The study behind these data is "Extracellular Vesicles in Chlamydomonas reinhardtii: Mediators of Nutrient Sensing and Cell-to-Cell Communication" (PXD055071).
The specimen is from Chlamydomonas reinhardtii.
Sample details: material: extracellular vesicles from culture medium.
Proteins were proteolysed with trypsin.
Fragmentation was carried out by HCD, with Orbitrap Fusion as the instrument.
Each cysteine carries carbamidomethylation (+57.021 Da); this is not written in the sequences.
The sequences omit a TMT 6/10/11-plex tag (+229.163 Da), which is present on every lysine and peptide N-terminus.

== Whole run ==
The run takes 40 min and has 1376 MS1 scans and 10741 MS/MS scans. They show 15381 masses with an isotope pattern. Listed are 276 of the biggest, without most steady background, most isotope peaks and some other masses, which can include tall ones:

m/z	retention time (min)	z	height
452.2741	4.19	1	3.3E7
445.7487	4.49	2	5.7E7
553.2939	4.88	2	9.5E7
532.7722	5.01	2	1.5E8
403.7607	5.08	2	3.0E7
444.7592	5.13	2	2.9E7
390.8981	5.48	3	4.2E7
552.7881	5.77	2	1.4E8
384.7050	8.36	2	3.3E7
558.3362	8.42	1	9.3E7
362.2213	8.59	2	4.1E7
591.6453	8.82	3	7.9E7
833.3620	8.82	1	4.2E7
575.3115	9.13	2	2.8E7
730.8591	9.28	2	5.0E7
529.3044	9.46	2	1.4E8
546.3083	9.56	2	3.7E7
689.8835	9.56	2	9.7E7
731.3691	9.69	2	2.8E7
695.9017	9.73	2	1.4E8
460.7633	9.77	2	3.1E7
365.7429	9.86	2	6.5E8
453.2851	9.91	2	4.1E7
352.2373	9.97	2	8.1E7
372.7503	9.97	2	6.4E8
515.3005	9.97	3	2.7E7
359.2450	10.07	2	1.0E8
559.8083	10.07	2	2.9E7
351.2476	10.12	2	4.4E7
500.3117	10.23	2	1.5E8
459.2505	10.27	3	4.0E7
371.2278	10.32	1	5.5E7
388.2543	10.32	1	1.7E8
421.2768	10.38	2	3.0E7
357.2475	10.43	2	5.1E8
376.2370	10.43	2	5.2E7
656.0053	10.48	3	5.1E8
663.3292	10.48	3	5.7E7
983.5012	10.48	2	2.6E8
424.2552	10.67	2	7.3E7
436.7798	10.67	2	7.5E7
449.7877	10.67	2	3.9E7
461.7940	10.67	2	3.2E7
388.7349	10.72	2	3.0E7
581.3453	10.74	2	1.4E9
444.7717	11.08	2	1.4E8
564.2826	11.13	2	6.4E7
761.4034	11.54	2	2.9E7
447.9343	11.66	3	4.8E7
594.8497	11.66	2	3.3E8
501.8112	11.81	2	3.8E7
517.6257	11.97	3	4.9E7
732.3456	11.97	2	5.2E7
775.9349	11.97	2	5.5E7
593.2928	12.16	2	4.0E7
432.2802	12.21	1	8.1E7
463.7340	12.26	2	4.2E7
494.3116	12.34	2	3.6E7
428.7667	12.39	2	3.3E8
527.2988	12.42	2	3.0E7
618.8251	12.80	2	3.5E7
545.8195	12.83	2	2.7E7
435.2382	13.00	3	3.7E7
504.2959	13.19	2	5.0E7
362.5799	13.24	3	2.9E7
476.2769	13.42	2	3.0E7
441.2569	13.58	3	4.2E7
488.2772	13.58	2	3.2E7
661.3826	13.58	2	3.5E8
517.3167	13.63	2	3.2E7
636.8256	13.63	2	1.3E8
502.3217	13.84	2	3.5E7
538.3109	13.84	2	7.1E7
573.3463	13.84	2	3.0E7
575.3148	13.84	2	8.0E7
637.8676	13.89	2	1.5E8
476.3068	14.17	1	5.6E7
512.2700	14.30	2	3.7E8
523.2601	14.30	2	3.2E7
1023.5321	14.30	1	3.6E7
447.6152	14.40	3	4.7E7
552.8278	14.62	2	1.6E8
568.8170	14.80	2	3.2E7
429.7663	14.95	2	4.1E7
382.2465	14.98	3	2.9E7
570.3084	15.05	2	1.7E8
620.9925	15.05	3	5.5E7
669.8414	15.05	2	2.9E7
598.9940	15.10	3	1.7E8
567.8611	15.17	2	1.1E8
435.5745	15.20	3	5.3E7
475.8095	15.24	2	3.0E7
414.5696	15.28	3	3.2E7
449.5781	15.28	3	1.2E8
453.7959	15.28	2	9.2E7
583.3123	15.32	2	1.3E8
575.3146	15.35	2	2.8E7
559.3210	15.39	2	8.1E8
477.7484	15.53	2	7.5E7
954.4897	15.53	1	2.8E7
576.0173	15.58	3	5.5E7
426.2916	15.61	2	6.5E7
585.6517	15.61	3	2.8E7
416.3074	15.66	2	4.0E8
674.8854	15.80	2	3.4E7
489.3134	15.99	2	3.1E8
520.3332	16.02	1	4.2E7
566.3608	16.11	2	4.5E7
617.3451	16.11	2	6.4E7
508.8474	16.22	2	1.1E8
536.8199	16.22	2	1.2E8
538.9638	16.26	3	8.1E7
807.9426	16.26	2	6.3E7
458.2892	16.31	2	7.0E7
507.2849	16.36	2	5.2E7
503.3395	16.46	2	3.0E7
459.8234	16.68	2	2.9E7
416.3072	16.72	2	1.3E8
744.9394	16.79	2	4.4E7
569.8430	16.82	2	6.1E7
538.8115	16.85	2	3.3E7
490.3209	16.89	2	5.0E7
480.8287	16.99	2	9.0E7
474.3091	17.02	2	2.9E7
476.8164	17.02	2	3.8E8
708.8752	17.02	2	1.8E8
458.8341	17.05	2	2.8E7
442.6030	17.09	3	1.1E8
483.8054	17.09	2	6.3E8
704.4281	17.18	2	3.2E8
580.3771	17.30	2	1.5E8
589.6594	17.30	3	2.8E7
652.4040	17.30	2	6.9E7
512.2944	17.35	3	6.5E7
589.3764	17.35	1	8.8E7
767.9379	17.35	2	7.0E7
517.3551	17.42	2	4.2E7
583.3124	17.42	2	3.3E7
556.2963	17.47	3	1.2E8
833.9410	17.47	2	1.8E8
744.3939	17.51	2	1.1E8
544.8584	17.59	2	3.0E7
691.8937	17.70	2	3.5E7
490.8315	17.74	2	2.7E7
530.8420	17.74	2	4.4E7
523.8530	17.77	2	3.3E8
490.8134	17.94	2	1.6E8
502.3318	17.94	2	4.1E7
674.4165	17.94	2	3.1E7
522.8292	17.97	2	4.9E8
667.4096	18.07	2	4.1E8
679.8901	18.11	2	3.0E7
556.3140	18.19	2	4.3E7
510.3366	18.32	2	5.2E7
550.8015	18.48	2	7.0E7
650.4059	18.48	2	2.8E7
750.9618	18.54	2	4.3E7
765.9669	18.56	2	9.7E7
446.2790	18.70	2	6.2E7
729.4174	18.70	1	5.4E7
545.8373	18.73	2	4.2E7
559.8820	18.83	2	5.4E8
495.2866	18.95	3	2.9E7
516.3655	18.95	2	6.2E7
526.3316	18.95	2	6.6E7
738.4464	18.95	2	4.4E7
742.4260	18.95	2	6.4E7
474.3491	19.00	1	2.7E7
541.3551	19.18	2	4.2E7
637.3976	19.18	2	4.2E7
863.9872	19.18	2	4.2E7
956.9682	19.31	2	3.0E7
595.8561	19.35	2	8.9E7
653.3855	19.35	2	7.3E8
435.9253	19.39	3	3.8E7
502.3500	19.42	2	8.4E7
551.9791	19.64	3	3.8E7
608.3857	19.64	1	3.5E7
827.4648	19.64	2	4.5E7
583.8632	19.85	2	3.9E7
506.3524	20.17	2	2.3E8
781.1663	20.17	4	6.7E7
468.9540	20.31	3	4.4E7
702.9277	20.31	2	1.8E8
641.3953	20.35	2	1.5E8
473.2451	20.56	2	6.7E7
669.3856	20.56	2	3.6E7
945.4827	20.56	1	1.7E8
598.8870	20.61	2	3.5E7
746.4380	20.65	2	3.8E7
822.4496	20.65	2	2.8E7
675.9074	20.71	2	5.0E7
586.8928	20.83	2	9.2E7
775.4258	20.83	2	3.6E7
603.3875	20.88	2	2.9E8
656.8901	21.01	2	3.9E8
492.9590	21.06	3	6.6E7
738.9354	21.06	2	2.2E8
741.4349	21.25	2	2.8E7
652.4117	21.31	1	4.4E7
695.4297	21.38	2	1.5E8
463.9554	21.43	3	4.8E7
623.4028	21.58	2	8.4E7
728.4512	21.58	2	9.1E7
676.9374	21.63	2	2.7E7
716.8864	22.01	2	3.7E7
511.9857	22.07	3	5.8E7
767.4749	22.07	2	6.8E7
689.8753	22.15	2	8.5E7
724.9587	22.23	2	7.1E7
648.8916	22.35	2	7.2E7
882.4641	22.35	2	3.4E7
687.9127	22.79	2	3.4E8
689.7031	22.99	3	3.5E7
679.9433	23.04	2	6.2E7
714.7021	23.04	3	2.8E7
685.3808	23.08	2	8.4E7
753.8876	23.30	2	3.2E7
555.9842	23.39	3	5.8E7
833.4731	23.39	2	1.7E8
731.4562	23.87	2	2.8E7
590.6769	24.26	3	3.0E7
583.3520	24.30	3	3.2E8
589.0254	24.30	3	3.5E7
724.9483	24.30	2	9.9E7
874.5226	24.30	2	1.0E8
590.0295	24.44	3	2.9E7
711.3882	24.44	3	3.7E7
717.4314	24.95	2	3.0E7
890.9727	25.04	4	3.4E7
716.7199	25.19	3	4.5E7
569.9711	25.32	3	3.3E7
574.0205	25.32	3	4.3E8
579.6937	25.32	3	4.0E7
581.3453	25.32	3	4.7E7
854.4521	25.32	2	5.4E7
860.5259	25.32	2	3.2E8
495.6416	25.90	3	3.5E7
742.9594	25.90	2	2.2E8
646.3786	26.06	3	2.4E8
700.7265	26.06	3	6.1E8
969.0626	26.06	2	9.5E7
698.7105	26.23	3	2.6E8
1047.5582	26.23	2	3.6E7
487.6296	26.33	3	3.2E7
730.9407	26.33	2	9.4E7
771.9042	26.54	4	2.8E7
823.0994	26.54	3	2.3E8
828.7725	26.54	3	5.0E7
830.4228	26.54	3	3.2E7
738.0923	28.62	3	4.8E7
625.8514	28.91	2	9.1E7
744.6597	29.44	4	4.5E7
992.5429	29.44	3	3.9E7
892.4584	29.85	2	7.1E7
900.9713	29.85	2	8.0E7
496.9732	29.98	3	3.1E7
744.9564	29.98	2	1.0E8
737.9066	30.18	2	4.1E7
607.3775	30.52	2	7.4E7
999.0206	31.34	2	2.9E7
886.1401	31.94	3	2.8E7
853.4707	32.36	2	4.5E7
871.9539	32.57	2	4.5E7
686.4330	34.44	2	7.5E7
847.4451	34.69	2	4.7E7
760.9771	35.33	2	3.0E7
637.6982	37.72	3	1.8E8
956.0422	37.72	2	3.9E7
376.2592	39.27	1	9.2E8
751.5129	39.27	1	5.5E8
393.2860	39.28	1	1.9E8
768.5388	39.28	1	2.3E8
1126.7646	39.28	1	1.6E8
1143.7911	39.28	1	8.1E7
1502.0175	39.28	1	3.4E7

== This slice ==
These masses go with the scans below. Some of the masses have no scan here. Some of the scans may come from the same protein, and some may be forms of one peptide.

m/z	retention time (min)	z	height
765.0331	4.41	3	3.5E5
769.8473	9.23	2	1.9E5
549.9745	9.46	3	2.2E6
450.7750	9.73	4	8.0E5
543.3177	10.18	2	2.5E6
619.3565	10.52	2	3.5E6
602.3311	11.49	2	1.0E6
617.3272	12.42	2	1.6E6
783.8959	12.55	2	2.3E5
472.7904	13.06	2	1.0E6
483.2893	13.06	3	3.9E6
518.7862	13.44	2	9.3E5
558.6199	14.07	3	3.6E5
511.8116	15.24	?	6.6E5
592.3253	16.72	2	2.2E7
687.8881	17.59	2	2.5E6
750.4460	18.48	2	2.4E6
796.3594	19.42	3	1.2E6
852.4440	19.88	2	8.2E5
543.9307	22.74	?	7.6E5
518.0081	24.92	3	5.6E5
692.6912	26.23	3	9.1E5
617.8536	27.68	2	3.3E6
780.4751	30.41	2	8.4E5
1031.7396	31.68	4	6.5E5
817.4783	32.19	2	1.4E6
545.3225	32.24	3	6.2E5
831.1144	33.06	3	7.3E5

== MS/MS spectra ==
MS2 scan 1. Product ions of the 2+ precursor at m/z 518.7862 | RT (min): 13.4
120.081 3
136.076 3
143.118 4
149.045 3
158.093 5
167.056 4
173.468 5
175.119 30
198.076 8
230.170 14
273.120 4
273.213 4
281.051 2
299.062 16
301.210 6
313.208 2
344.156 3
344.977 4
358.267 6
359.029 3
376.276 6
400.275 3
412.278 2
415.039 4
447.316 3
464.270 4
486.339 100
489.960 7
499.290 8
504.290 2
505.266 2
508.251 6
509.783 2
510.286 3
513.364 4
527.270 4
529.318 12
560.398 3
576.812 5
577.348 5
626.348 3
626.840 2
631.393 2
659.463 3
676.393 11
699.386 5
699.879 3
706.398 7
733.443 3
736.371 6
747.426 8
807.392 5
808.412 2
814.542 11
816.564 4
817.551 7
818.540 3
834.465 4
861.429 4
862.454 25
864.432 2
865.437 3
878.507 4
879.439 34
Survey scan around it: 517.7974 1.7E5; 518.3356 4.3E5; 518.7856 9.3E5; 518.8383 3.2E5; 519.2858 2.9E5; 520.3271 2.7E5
Explained peaks: 175.119 [y1], 508.251 [y4], 736.371 [y6], 301.210 [b1], 400.275 [b2], 529.318 [b3], 676.393 [b4], 747.426 [b5], 862.454 [b6], 158.093 [y1-17], 273.120 [y2-17], 344.156 [y3-17], 273.213 [a1], 509.783 [precursor-18(2+)], 120.081 [Imm-F], 230.170 [whole tag], 510.286 [precursor-18(2+) iso1]
Peptide call: AVEFADR
Reliability: medium
From: alpha-1,2-Mannosidase (CHLRE_07g336600v5, A0A2K3DK84), if the peptide is right

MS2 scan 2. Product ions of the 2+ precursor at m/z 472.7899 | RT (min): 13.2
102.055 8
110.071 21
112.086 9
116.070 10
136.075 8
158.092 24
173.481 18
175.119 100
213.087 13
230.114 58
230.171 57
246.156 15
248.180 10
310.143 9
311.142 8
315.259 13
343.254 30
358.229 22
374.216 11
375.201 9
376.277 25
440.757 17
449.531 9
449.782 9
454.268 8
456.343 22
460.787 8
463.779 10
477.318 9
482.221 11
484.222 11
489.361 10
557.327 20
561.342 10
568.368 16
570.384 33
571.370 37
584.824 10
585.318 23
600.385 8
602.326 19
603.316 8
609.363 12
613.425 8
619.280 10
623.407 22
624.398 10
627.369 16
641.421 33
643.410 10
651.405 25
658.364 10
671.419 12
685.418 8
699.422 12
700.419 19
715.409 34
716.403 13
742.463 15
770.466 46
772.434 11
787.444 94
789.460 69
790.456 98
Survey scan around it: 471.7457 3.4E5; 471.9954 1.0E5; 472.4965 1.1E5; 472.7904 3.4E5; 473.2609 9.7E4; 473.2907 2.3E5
Explained peaks: 175.119 [y1], 246.156 [y2], 374.216 [y4], 602.326 [y6], 343.254 [b1], 456.343 [b2], 571.370 [b3], 699.422 [b5], 770.466 [b6], 158.092 [y1-17], 624.398 [b4-18], 315.259 [a1], 742.463 [a6], 463.779 [precursor-18(2+)], 112.086 [Imm-R-17], 230.171 [whole tag]
Peptide call: LIDAGAR
Reliability: very low
Other possibilities: LLDAGAR, very low
From: Uncharacterized protein (CHLRE_12g544750v5, A0A2K3D6M5), if the peptide is right

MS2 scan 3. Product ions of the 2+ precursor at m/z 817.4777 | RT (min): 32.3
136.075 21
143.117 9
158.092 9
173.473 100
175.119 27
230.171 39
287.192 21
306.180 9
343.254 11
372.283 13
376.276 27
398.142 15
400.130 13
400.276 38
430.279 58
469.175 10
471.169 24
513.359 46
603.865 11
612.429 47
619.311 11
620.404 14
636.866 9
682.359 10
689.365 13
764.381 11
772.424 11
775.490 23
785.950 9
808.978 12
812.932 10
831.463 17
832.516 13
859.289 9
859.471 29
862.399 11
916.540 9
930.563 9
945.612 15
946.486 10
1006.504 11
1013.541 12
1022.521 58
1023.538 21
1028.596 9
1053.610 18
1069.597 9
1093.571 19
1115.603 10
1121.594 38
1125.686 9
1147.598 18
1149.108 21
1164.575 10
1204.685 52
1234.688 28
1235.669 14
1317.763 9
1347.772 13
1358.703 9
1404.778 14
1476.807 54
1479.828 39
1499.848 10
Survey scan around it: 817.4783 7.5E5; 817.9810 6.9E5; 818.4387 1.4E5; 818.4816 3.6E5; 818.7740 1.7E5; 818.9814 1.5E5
Explained peaks: 175.119 [y1], 430.279 [y4], 689.365 [y7], 859.471 [y9], 1022.521 [y10], 1121.594 [y11], 1234.688 [y12], 1347.772 [y13], 287.192 [b1], 400.276 [b2], 513.359 [b3], 612.429 [b4], 775.490 [b5], 832.516 [b6], 945.612 [b7], 1204.685 [b10], 1317.763 [b11], 158.092 [y1-17], 372.283 [a2], 808.978 [precursor-17(2+)], 136.075 [Imm-Y], 230.171 [whole tag]
Peptide call: GLLVYGLSGDLAAR
Reliability: high
From: PBP domain-containing protein (CHLRE_15g635067v5, A0A2K3CWD5)

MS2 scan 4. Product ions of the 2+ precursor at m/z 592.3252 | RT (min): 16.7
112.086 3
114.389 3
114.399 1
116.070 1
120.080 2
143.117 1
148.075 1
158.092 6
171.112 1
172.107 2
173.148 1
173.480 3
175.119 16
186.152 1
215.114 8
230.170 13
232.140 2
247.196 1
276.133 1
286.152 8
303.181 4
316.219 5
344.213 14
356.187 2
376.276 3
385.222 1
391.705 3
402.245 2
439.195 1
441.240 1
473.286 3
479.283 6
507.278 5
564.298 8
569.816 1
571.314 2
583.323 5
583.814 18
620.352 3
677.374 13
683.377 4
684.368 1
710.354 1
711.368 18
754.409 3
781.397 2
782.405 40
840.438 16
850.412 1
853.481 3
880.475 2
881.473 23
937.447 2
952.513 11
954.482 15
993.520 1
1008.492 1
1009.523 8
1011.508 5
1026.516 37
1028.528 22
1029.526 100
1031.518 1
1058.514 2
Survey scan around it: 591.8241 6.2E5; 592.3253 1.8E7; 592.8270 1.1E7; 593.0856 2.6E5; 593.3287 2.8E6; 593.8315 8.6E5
Explained peaks: 175.119 [y1], 232.140 [y2], 303.181 [y3], 402.245 [y4], 473.286 [y5], 620.352 [y6], 677.374 [y7], 840.438 [y8], 344.213 [b1], 507.278 [b2], 564.298 [b3], 711.368 [b4], 782.405 [b5], 881.473 [b6], 952.513 [b7], 1009.523 [b8], 158.092 [y1-17], 215.114 [y2-17], 286.152 [y3-17], 385.222 [y4-17], 316.219 [a1], 479.283 [a2], 754.409 [a5], 853.481 [a6], 583.323 [precursor-18(2+)], 583.814 [precursor-17(2+)], 143.117 [int AV-28], 171.112 [int AV], 276.133 [int GFA], 439.195 [int YGFA], 112.086 [Imm-R-17], 120.080 [Imm-F], 230.170 [whole tag]
Peptide call: NYGFAVAGR
Reliability: high
From: superoxide dismutase (MSD3, A8J3M8)

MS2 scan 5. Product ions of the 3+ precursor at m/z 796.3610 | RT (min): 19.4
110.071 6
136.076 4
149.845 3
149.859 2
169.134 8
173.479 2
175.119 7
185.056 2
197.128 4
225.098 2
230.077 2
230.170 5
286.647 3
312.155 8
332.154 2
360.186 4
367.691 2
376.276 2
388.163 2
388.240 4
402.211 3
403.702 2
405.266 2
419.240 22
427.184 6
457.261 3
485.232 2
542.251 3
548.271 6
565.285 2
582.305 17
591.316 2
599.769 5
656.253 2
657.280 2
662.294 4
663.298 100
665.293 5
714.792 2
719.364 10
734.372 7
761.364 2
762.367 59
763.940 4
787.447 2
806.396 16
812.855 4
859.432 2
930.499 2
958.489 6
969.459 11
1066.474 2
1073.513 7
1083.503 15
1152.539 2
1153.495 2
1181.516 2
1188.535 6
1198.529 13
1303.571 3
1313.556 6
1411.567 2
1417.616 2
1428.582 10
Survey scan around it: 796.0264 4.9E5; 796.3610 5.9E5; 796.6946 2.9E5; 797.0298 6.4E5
Explained peaks: 175.119 [y1], 419.240 [y3], 582.305 [y4], 719.364 [y5], 360.186 [y5(2+)], 806.396 [y6], 403.702 [y6(2+)], 969.459 [y7], 485.232 [y7(2+)], 1083.503 [y8], 542.251 [y8(2+)], 1198.529 [y9], 599.769 [y9(2+)], 1313.556 [y10], 657.280 [y10(2+)], 1428.582 [y11], 714.792 [y11(2+)], 812.855 [y13(2+)], 388.240 [b2], 548.271 [b3], 663.298 [b4], 762.367 [b5], 958.489 [b7], 1073.513 [b8], 1188.535 [b9], 1303.571 [b10], 1417.616 [b11], 402.211 [y3-17], 1066.474 [y8-17], 1411.567 [y11-17], 734.372 [a5], 930.499 [a7], 169.134 [int VP-28], 197.128 [int VP], 225.098 [int SH], 230.077 [int N(deam)N], 312.155 [int DVP], 388.163 [int YSH], 427.184 [int PVDD], 656.253 [int PVDDN(deam)N], 110.071 [Imm-H], 136.076 [Imm-Y], 230.170 [whole tag]
Peptide call: GTCDVPVDDN(deam)NYSHYPFR as its M+1 isotope
Reliability: fairly high
From: Pherophorin domain-containing protein (CHLRE_12g546800v5, A0A2K3D6G6)

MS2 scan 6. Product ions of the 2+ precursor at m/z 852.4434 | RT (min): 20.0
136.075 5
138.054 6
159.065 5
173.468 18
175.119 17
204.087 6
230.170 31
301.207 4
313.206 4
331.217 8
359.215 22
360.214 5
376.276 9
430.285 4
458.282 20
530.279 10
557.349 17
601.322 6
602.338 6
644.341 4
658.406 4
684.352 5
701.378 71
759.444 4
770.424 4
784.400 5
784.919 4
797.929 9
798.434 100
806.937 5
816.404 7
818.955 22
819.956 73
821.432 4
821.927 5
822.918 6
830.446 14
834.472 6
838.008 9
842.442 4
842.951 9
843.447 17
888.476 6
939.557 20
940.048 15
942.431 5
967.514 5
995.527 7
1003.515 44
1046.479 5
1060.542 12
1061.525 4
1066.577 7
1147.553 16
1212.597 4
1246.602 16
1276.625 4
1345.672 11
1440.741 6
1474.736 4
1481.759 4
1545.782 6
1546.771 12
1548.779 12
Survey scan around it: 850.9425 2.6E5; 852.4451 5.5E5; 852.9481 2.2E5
Explained peaks: 175.119 [y1], 701.378 [y6], 816.404 [y7], 1046.479 [y9], 1147.553 [y10], 1246.602 [y11], 1345.672 [y12], 359.215 [b1], 458.282 [b2], 557.349 [b3], 658.406 [b4], 759.444 [b5], 888.476 [b6], 1003.515 [b7], 1060.542 [b8], 530.279 [y4-17], 684.352 [y6-17], 331.217 [a1], 430.285 [a2], 843.447 [precursor-18(2+)], 230.170 [whole tag]
Peptide call: EVVTTEDGPLCVR
Reliability: high
From: Plant heme peroxidase family profile domain-containing protein (CHLRE_05g233900v5, A8JG56)

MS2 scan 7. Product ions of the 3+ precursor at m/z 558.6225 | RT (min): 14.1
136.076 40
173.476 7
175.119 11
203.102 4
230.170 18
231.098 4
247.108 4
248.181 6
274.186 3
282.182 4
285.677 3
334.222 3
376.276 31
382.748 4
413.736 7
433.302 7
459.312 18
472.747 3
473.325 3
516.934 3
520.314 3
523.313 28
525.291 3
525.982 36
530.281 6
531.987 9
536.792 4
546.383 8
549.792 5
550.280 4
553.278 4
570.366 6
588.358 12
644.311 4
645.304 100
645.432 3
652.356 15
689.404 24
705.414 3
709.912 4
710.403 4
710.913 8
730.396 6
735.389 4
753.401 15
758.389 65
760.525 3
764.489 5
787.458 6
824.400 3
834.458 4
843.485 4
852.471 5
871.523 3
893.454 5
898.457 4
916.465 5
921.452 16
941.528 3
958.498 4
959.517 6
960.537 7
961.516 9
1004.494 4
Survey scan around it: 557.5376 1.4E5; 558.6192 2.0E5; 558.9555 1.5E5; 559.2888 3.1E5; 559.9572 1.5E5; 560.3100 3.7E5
Explained peaks: 376.276 [y1], 523.313 [y2], 652.356 [y3], 753.401 [y4], 916.465 [y5], 530.281 [b3], 645.304 [b4], 758.389 [b5], 921.452 [b6], 459.312 [y2-64], 588.358 [y3-64], 689.404 [y4-64], 735.389 [y4-18], 852.471 [y5-64], 898.457 [y5-18], 1004.494 [b7-18], 730.396 [a5], 893.454 [a6], 203.102 [int TE-28], 231.098 [int TE], 136.076 [Imm-Y], 230.170 [whole tag]
Peptide call: EGNDLYTEM(ox)K
Reliability: high
From: ATP synthase subunit beta, chloroplastic (atpB, P06541)

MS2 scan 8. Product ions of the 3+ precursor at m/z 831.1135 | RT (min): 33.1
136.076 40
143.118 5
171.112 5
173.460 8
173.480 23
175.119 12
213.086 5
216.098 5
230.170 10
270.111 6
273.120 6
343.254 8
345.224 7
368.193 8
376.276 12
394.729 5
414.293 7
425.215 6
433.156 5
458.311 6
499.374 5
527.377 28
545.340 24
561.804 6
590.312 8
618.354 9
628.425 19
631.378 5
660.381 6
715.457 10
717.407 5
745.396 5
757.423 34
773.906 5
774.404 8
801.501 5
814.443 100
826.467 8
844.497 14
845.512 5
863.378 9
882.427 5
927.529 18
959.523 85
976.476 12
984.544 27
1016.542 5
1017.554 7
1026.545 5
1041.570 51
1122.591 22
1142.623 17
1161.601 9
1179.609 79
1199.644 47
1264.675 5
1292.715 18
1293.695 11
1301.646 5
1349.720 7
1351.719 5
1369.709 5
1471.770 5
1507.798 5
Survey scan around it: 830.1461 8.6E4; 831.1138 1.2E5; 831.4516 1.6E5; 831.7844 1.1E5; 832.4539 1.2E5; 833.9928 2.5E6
Explained peaks: 175.119 [y1], 345.224 [y3], 458.311 [y4], 545.340 [y5], 757.423 [y7], 814.443 [y8], 927.529 [y9], 984.544 [y10], 1041.570 [y11], 1142.623 [y12], 1199.644 [y13], 343.254 [b1], 414.293 [b2], 527.377 [b3], 628.425 [b4], 715.457 [b5], 844.497 [b6], 959.523 [b7], 1122.591 [b8], 1179.609 [b9], 1292.715 [b10], 1349.720 [b11], 1507.798 [b13], 1351.719 [y15-18], 1161.601 [b9-18], 499.374 [a3], 143.118 [int GL-28], 171.112 [int GL], 213.086 [int PD], 216.098 [int GTG], 270.111 [int GPD], 273.120 [int GTGG], 433.156 [int TSED], 136.076 [Imm-Y], 230.170 [whole tag]
Peptide call: LAITSEDYGLGTGGLGPDSLGIR
Reliability: high
From: Pherophorin domain-containing protein (CHLRE_12g546800v5, A0A2K3D6G6)

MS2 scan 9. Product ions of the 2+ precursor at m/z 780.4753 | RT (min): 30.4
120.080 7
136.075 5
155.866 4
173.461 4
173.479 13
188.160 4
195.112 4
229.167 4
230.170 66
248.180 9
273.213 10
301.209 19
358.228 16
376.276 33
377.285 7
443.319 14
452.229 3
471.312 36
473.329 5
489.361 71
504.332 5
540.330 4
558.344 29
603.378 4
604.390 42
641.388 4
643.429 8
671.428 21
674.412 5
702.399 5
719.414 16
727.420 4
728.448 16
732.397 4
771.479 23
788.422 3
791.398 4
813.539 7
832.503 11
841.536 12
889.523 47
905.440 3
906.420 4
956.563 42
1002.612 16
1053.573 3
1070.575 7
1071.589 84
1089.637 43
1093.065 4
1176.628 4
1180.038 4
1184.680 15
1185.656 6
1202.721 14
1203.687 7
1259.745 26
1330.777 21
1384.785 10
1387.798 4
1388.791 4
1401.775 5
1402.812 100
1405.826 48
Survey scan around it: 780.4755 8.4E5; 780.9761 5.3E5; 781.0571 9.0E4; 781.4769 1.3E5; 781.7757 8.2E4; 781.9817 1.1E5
Explained peaks: 376.276 [y1], 489.361 [y2], 604.390 [y3], 719.414 [y4], 832.503 [y5], 889.523 [y6], 1002.612 [y7], 1089.637 [y8], 1202.721 [y9], 1259.745 [y10], 301.209 [b1], 358.228 [b2], 471.312 [b3], 558.344 [b4], 671.428 [b5], 728.448 [b6], 841.536 [b7], 956.563 [b8], 1071.589 [b9], 1184.680 [b10], 702.399 [y4-17], 540.330 [b4-18], 1053.573 [b9-18], 273.213 [a1], 443.319 [a3], 813.539 [a7], 771.479 [precursor-18(2+)], 230.170 [whole tag]
Peptide call: AGISLGLDDLK
Reliability: high
From: DNA-directed RNA polymerase subunit beta'' (rpoC2, Q7PCJ6)

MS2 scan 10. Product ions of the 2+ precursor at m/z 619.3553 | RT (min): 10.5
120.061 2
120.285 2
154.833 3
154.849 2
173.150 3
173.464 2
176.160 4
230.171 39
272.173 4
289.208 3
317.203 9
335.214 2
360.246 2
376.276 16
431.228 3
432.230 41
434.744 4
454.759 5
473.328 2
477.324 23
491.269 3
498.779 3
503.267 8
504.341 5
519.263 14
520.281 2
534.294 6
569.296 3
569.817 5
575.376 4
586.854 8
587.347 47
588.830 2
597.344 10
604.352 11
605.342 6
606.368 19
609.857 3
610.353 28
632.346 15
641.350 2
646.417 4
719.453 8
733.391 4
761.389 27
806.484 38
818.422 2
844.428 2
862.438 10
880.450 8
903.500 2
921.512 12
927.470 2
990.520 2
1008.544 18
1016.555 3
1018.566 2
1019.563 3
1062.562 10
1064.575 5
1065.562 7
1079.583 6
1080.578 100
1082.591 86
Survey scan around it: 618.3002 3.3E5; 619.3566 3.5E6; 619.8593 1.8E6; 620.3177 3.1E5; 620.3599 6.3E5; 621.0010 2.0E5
Explained peaks: 376.276 [y1], 477.324 [y2], 606.368 [y3], 719.453 [y4], 806.484 [y5], 921.512 [y6], 317.203 [b1], 432.230 [b2], 519.263 [b3], 632.346 [b4], 761.389 [b5], 862.438 [b6], 903.500 [y6-18], 844.428 [b6-18], 289.208 [a1], 491.269 [a3], 604.352 [a4], 733.391 [a5], 610.353 [precursor-18(2+)], 230.171 [whole tag]
Peptide call: SDSIETK
Reliability: high
From: ATP synthase subunit beta, chloroplastic (atpB, P06541)

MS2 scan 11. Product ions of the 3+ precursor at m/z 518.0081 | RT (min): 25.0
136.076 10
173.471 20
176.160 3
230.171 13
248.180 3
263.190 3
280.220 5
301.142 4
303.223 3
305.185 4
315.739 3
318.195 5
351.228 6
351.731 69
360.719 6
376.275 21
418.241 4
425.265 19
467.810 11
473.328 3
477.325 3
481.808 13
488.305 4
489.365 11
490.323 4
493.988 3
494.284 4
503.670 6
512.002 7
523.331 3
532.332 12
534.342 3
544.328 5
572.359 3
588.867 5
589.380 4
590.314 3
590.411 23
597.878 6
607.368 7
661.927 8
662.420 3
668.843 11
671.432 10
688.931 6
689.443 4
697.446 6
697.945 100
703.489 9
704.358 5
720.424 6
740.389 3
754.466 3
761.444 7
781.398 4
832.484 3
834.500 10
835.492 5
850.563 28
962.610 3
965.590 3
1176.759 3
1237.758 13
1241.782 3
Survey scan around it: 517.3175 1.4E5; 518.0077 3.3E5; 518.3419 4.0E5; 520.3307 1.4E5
Explained peaks: 376.275 [y1], 489.365 [y2], 590.411 [y3], 703.489 [y4], 850.563 [y5], 965.590 [y6], 351.731 [b2(2+)], 425.265 [b3(2+)], 962.610 [b4], 481.808 [b4(2+)], 532.332 [b5(2+)], 588.867 [b6(2+)], 523.331 [b5-18(2+)], 512.002 [precursor-18(3+)], 230.171 [whole tag]
Peptide call: KDFITLK
Reliability: high
From: DNA-directed RNA polymerase subunit beta'' (rpoC2, Q7PCJ6)

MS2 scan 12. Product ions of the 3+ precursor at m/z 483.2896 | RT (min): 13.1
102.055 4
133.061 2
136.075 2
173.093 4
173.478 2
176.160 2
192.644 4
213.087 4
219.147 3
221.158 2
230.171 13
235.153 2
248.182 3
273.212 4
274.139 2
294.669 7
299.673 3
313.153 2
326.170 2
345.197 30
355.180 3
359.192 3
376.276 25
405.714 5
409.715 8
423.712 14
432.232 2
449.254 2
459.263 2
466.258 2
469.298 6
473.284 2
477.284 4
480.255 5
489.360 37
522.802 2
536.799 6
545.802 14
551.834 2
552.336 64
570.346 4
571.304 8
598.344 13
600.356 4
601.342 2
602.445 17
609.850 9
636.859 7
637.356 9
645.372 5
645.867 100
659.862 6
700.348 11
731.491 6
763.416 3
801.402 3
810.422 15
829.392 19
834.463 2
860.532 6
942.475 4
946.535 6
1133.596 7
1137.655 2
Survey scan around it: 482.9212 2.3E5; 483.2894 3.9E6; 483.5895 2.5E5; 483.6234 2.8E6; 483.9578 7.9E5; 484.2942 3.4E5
Explained peaks: 376.276 [y1], 489.360 [y2], 602.445 [y3], 731.491 [y4], 860.532 [y5], 552.336 [y7(2+)], 345.197 [b1], 432.232 [b2], 294.669 [b3(2+)], 359.192 [b4(2+)], 423.712 [b5(2+)], 480.255 [b6(2+)], 536.799 [b7(2+)], 571.304 [b3-17], 700.348 [b4-17], 829.392 [b5-17], 942.475 [b6-17], 477.284 [precursor-18(3+)], 102.055 [Imm-E], 230.171 [whole tag]
Peptide call: DSREEILK
Reliability: high
From: Caltractin (P05434)

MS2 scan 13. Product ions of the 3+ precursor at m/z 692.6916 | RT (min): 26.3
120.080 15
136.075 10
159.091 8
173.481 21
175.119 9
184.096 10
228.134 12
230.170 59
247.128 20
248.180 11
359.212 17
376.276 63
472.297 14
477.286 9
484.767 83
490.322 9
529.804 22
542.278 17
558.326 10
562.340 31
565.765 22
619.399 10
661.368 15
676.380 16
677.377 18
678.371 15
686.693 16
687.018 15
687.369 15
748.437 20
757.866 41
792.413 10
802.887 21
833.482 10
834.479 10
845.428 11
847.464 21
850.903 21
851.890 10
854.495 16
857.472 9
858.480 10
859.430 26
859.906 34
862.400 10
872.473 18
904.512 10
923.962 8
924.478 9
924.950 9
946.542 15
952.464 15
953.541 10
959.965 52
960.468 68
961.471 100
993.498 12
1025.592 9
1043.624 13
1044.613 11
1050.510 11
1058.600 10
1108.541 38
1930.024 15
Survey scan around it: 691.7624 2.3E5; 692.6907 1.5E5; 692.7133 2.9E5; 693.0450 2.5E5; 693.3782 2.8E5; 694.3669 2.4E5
Explained peaks: -
Peptide call: no reliable match

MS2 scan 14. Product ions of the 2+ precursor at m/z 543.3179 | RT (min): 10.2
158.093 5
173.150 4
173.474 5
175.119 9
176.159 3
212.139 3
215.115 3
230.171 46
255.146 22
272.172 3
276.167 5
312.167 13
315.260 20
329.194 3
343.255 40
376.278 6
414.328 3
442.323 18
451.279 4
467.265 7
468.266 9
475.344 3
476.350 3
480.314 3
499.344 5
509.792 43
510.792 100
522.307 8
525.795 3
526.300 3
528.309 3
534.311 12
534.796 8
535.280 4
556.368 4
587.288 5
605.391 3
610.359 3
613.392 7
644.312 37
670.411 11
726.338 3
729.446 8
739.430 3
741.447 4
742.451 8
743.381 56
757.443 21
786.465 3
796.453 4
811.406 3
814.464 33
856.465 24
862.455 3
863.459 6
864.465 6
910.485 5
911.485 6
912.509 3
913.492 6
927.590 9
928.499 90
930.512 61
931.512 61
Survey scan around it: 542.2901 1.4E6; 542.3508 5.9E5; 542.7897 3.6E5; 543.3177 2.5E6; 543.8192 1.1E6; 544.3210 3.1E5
Explained peaks: 175.119 [y1], 272.172 [y2], 329.194 [y3], 587.288 [y7], 644.312 [y8], 743.381 [y9], 343.255 [b1], 442.323 [b2], 499.344 [b3], 556.368 [b4], 613.392 [b5], 670.411 [b6], 757.443 [b7], 814.464 [b8], 158.093 [y1-17], 255.146 [y2-17], 312.167 [y3-17], 739.430 [b7-18], 796.453 [b8-18], 315.260 [a1], 414.328 [a2], 729.446 [a7], 786.465 [a8], 534.311 [precursor-18(2+)], 230.171 [whole tag]
Peptide call: LVGGGGSGPR
Reliability: high
From: SRCR domain-containing protein (CHLRE_10g458850v5, A0A2K3DBQ4)

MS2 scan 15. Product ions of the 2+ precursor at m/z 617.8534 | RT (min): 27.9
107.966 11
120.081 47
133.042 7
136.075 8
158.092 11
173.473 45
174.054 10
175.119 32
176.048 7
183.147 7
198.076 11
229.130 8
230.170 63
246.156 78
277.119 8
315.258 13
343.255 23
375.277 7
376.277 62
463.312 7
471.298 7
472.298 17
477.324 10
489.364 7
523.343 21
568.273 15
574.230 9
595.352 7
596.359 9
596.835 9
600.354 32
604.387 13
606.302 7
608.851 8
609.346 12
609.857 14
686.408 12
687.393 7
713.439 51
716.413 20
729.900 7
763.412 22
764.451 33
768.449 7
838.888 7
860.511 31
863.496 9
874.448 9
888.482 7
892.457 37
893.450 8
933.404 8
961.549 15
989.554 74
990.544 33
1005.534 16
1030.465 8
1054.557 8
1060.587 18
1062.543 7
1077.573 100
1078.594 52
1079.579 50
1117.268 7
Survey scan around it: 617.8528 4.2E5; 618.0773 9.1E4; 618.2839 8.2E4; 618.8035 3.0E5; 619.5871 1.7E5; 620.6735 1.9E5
Explained peaks: 175.119 [y1], 246.156 [y2], 763.412 [y6], 892.457 [y7], 343.255 [b1], 472.298 [b2], 600.354 [b3], 713.439 [b4], 860.511 [b5], 989.554 [b6], 1060.587 [b7], 158.092 [y1-17], 229.130 [y2-17], 874.448 [y7-18], 315.258 [a1], 608.851 [precursor-18(2+)], 609.346 [precursor-17(2+)], 120.081 [Imm-F], 230.170 [whole tag]
Peptide call: IEQLFEAR
Reliability: high
From: DNA-directed RNA polymerase subunit beta'' (rpoC2, Q7PCJ6)

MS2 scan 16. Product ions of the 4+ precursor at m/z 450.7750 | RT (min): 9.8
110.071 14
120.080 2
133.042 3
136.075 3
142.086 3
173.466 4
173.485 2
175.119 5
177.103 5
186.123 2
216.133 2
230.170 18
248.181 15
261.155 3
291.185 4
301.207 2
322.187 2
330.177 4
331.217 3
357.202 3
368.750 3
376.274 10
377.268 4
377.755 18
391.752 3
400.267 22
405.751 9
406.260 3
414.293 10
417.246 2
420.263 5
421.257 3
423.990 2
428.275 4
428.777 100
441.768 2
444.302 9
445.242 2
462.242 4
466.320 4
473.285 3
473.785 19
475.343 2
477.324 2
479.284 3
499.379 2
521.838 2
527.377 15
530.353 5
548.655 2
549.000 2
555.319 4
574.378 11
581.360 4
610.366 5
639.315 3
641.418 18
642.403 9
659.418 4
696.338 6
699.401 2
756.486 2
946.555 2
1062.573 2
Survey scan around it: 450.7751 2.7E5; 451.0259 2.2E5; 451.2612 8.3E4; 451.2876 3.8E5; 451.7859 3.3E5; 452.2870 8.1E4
Explained peaks: 376.274 [y1], 477.324 [y2], 574.378 [y3], 466.320 [y4(2+)], 530.353 [y5(2+)], 610.366 [y6(2+)], 331.217 [b1], 444.302 [b2], 581.360 [b3], 291.185 [b3(2+)], 521.838 [y5-17(2+)], 110.071 [Imm-H], 133.042 [Imm-C(cam)], 230.170 [whole tag]
Peptide call: TIHCQKPTK
Reliability: high
From: DNA-directed RNA polymerase subunit beta'' (rpoC2, Q7PCJ6)

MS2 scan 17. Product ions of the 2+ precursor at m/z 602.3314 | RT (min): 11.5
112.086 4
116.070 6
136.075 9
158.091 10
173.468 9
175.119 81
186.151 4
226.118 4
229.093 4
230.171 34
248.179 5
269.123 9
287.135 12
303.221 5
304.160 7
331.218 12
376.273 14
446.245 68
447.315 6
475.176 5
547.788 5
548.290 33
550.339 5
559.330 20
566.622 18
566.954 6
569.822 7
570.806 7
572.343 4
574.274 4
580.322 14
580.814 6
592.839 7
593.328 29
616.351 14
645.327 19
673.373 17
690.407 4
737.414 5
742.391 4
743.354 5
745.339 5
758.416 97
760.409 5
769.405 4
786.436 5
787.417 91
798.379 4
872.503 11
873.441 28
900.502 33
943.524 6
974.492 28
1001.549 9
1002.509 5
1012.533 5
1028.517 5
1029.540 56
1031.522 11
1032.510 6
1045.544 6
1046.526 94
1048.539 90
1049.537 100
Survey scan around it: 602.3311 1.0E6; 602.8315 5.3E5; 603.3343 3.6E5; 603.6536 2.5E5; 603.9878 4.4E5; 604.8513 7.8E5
Explained peaks: 175.119 [y1], 304.160 [y2], 645.327 [y6], 758.416 [y7], 873.441 [y8], 331.218 [b1], 446.245 [b2], 559.330 [b3], 616.351 [b4], 673.373 [b5], 787.417 [b6], 900.502 [b7], 1029.540 [b8], 158.091 [y1-17], 287.135 [y2-17], 769.405 [b6-18], 303.221 [a1], 872.503 [a7], 1001.549 [a8], 593.328 [precursor-18(2+)], 229.093 [int GGN], 112.086 [Imm-R-17], 230.171 [whole tag]
Peptide call: TDIGGNIER
Reliability: high
From: Glycolipid transfer protein domain-containing protein (CHLRE_12g519450v5, A0A2K3D402)

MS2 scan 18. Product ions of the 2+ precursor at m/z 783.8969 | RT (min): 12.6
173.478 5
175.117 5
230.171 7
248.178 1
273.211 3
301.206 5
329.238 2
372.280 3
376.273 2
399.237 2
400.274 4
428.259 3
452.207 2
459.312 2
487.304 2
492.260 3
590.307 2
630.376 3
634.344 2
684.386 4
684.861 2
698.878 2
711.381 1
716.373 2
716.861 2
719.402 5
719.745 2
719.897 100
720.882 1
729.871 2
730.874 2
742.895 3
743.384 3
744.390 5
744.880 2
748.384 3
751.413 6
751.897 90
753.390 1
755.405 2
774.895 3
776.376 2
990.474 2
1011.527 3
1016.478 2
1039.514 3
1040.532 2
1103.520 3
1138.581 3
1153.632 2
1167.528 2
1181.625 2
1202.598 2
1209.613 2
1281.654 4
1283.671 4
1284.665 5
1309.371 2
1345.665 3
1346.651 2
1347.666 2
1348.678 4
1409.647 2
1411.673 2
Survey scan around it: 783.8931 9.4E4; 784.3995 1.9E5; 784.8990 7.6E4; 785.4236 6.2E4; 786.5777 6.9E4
Explained peaks: 175.117 [y1], 492.260 [y4], 1167.528 [y10], 301.206 [b1], 400.274 [b2], 487.304 [b3], 634.344 [b4], 748.384 [b5], 428.259 [y4-64], 755.405 [y7-64], 1016.478 [y9-64], 684.386 [b5-64], 1011.527 [b8-64], 1181.625 [b10-64], 273.211 [a1], 372.280 [a2], 459.312 [a3], 751.897 [precursor-64(2+)], 774.895 [precursor-18(2+)], 230.171 [whole tag]
Peptide call: AVSM(ox)NPTEGLM(ox)R
Reliability: fairly high
From: ATP synthase subunit beta, chloroplastic (atpB, P06541)

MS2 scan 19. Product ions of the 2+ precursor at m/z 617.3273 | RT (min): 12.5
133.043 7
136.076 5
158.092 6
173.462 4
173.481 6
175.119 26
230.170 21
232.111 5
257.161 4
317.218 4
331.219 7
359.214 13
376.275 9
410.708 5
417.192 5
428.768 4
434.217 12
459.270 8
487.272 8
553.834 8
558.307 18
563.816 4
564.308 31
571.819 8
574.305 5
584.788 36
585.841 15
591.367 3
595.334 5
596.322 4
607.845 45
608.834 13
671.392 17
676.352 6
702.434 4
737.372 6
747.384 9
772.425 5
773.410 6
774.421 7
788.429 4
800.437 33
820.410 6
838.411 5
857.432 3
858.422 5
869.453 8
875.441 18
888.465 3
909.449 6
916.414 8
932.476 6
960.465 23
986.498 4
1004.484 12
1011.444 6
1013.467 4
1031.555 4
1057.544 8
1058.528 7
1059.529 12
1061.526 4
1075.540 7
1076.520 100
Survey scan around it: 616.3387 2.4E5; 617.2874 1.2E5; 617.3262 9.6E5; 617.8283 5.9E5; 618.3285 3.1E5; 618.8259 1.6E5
Explained peaks: 175.119 [y1], 434.217 [y3], 676.352 [y5], 747.384 [y6], 875.441 [y7], 359.214 [b1], 487.272 [b2], 558.307 [b3], 671.392 [b4], 800.437 [b5], 960.465 [b6], 1059.529 [b7], 158.092 [y1-17], 257.161 [y2-17], 417.192 [y3-17], 857.432 [y7-18], 858.422 [y7-17], 331.219 [a1], 932.476 [a6], 133.043 [Imm-C(cam)], 230.170 [whole tag]
Peptide call: EQALECVR
Reliability: high
From: Putative NADH:ubiquinone oxidoreductase 17.8 kDa subunit (CHLRE_12g555150v5, Q6V505)

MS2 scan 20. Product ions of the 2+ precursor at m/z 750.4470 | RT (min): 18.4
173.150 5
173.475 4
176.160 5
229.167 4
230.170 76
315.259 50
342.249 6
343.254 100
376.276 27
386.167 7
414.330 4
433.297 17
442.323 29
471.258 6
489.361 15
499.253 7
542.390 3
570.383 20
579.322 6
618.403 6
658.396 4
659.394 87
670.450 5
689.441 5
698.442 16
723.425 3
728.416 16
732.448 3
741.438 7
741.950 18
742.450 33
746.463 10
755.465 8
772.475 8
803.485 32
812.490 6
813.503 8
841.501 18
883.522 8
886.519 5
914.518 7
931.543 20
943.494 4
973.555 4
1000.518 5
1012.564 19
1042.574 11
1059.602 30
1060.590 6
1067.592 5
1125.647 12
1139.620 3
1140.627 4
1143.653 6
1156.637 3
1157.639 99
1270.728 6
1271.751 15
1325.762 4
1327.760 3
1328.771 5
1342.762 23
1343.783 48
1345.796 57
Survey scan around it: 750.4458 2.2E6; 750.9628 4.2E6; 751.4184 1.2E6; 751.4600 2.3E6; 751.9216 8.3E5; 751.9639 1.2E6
Explained peaks: 376.276 [y1], 433.297 [y2], 659.394 [y4], 772.475 [y5], 886.519 [y6], 973.555 [y7], 1060.590 [y8], 1157.639 [y9], 579.322 [y9(2+)], 343.254 [b1], 728.416 [b5], 841.501 [b6], 1067.592 [b8], 1042.574 [y8-18], 1139.620 [y9-18], 315.259 [a1], 813.503 [a6], 741.438 [precursor-18(2+)], 386.167 [int PSSN], 499.253 [int PSSNI], 230.170 [whole tag], 1140.627 [y9-18 iso1]
Peptide call: IPSSNIPEGK
Reliability: high
From: DNA-directed RNA polymerase subunit beta'' (rpoC2, Q7PCJ6)
Probably mixed in: LVQQGGAELK, 2+, precursor 750.96. Ions: 442.323 [b2], 489.361 [y2], 570.383 [b3], 618.403 [y3], 689.441 [y4], 698.442 [b4], 746.463 [y5], 755.465 [b5], 803.485 [y6], 883.522 [b7], 931.543 [y7], 1012.564 [b8], 1059.602 [y8], 1125.647 [b9]

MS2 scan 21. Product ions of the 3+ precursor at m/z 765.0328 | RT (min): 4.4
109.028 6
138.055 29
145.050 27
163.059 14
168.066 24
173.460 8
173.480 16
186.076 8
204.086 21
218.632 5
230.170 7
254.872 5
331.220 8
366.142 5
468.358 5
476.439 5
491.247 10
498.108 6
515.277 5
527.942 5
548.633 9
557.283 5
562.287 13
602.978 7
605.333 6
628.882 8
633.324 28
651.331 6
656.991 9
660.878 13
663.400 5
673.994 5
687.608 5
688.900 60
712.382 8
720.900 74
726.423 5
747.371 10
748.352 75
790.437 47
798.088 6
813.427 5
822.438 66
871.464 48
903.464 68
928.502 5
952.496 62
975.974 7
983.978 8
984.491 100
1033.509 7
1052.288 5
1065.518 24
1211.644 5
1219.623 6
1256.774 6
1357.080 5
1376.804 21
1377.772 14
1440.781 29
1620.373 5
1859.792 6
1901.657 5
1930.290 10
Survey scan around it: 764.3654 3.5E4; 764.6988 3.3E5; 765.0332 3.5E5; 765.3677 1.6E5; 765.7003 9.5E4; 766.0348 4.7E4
Explained peaks: -
Peptide call: no peptide assigned

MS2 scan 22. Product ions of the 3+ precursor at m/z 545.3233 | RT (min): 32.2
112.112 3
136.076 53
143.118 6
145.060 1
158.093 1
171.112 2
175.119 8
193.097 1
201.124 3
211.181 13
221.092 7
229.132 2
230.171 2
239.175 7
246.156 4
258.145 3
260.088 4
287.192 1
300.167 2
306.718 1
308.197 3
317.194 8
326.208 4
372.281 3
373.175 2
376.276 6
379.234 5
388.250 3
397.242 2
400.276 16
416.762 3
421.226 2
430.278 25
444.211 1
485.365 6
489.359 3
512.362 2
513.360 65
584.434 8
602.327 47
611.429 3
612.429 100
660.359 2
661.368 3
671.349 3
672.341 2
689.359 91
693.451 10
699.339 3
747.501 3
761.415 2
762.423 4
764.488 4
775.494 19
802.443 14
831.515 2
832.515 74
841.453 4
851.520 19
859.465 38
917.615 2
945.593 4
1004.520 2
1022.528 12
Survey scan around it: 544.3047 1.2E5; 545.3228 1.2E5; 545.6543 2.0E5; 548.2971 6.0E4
The same neutral mass as scan 3, at another charge and at about the same time. The peaks in common include scan 3's b5, b6, b7, y1, y4, y7, y9 and y10.
Explained peaks: 175.119 [y1], 246.156 [y2], 317.194 [y3], 430.278 [y4], 602.327 [y6], 689.359 [y7], 802.443 [y8], 859.465 [y9], 1022.528 [y10], 287.192 [b1], 400.276 [b2], 513.360 [b3], 612.429 [b4], 775.494 [b5], 832.515 [b6], 945.593 [b7], 158.093 [y1-17], 229.132 [y2-17], 300.167 [y3-17], 671.349 [y7-18], 841.453 [y9-18], 421.226 [y9-18(2+)], 1004.520 [y10-18], 372.281 [a2], 485.365 [a3], 584.434 [a4], 747.501 [a5], 143.118 [int GL-28], 145.060 [int SG], 171.112 [int GL], 193.097 [int YG-28], 201.124 [int LS], 221.092 [int YG], 258.145 [int GLS], 260.088 [int SGD], 373.175 [int LSGD], 136.076 [Imm-Y], 230.171 [whole tag]
Peptide call: GLLVYGLSGDLAAR
Reliability: high
From: PBP domain-containing protein (CHLRE_15g635067v5, A0A2K3CWD5)

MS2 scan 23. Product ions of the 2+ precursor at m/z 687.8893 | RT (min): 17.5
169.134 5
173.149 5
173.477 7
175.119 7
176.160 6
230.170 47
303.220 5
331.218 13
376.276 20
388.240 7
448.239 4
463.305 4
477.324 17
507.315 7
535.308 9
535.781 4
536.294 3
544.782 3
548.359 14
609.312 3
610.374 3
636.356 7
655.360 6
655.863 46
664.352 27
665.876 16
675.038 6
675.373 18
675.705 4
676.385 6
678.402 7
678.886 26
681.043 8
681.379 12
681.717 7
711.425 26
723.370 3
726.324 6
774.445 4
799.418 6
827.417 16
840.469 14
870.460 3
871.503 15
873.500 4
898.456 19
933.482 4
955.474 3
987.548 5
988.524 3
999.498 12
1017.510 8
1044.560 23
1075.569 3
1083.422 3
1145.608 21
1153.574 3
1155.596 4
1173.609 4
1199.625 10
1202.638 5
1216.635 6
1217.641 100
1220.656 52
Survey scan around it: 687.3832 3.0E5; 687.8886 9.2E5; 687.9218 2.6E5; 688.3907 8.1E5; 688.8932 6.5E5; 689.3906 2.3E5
Explained peaks: 376.276 [y1], 477.324 [y2], 548.359 [y3], 711.425 [y4], 840.469 [y5], 987.548 [y6], 1044.560 [y7], 331.218 [b1], 388.240 [b2], 535.308 [b3], 664.352 [b4], 827.417 [b5], 898.456 [b6], 999.498 [b7], 303.220 [a1], 507.315 [a3], 636.356 [a4], 799.418 [a5], 870.460 [a6], 678.886 [precursor-18(2+)], 230.170 [whole tag]
Peptide call: TGFEYATK
Reliability: high
From: DNA-directed RNA polymerase subunit beta'' (rpoC2, Q7PCJ6)

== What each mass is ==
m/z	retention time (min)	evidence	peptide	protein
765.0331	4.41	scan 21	unknown	-
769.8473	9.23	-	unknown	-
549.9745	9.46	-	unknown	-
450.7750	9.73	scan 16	TIHCQKPTK	rpoC2
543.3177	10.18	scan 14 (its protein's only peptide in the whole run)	LVGGGGSGPR	SRCR domain-containing protein (A0A2K3DBQ4) (rests on one peptide)
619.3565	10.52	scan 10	SDSIETK	atpB
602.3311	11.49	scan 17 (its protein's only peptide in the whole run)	TDIGGNIER	Glycolipid transfer protein domain-containing protein (A0A2K3D402) (rests on one peptide)
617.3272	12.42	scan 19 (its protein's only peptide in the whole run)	EQALECVR	Putative NADH:ubiquinone oxidoreductase 17.8 kDa subunit (Q6V505) (rests on one peptide)
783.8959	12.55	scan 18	AVSM(ox)NPTEGLM(ox)R	atpB
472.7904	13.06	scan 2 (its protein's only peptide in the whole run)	LIDAGAR (only a guess)	Uncharacterized protein (A0A2K3D6M5), if the peptide is right (rests on one peptide)
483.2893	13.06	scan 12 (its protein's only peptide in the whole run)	DSREEILK	Caltractin (P05434) (rests on one peptide)
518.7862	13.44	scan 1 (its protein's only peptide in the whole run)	AVEFADR (uncertain)	alpha-1,2-Mannosidase (A0A2K3DK84), if the peptide is right (rests on one peptide)
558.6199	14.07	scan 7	EGNDLYTEM(ox)K	atpB
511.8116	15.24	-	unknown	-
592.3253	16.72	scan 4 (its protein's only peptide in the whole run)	NYGFAVAGR	MSD3 (rests on one peptide)
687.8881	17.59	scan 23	TGFEYATK	rpoC2
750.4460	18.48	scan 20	IPSSNIPEGK	rpoC2
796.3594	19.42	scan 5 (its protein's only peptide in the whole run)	GTCDVPVDDN(deam)NYSHYPFR as its M+1 isotope	Pherophorin domain-containing protein (A0A2K3D6G6) (rests on one peptide)
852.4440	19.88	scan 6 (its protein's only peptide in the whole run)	EVVTTEDGPLCVR	Plant heme peroxidase family profile domain-containing protein (A8JG56) (rests on one peptide)
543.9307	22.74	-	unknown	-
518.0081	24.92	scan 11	KDFITLK	rpoC2
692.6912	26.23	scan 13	unknown	-
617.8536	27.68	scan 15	IEQLFEAR	rpoC2
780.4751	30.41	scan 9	AGISLGLDDLK	rpoC2
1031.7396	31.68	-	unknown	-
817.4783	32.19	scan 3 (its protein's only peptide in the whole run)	GLLVYGLSGDLAAR	PBP domain-containing protein (A0A2K3CWD5) (rests on one peptide)
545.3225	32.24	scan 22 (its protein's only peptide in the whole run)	GLLVYGLSGDLAAR	PBP domain-containing protein (A0A2K3CWD5) (rests on one peptide)
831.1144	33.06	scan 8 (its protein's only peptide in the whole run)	LAITSEDYGLGTGGLGPDSLGIR	Pherophorin domain-containing protein (A0A2K3D6G6) (rests on one peptide)

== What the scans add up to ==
- Scans 5 and 8: 2 peptides of Pherophorin domain-containing protein (CHLRE_12g546800v5, A0A2K3D6G6). These scans cover residues 239-256 and 567-589 of its 733 residues.
- Scans 7, 10 and 18: 3 peptides of ATP synthase subunit beta, chloroplastic (atpB, P06541). These scans cover residues 2-8, 66-77 and 198-207 of its 481 residues.
- Scans 9, 11, 15, 16, 20 and 23: 6 peptides of DNA-directed RNA polymerase subunit beta'' (rpoC2, Q7PCJ6). These scans cover residues 148-166, 2157-2163, 2459-2467, 2681-2688 and 2933-2942 of its 3120 residues.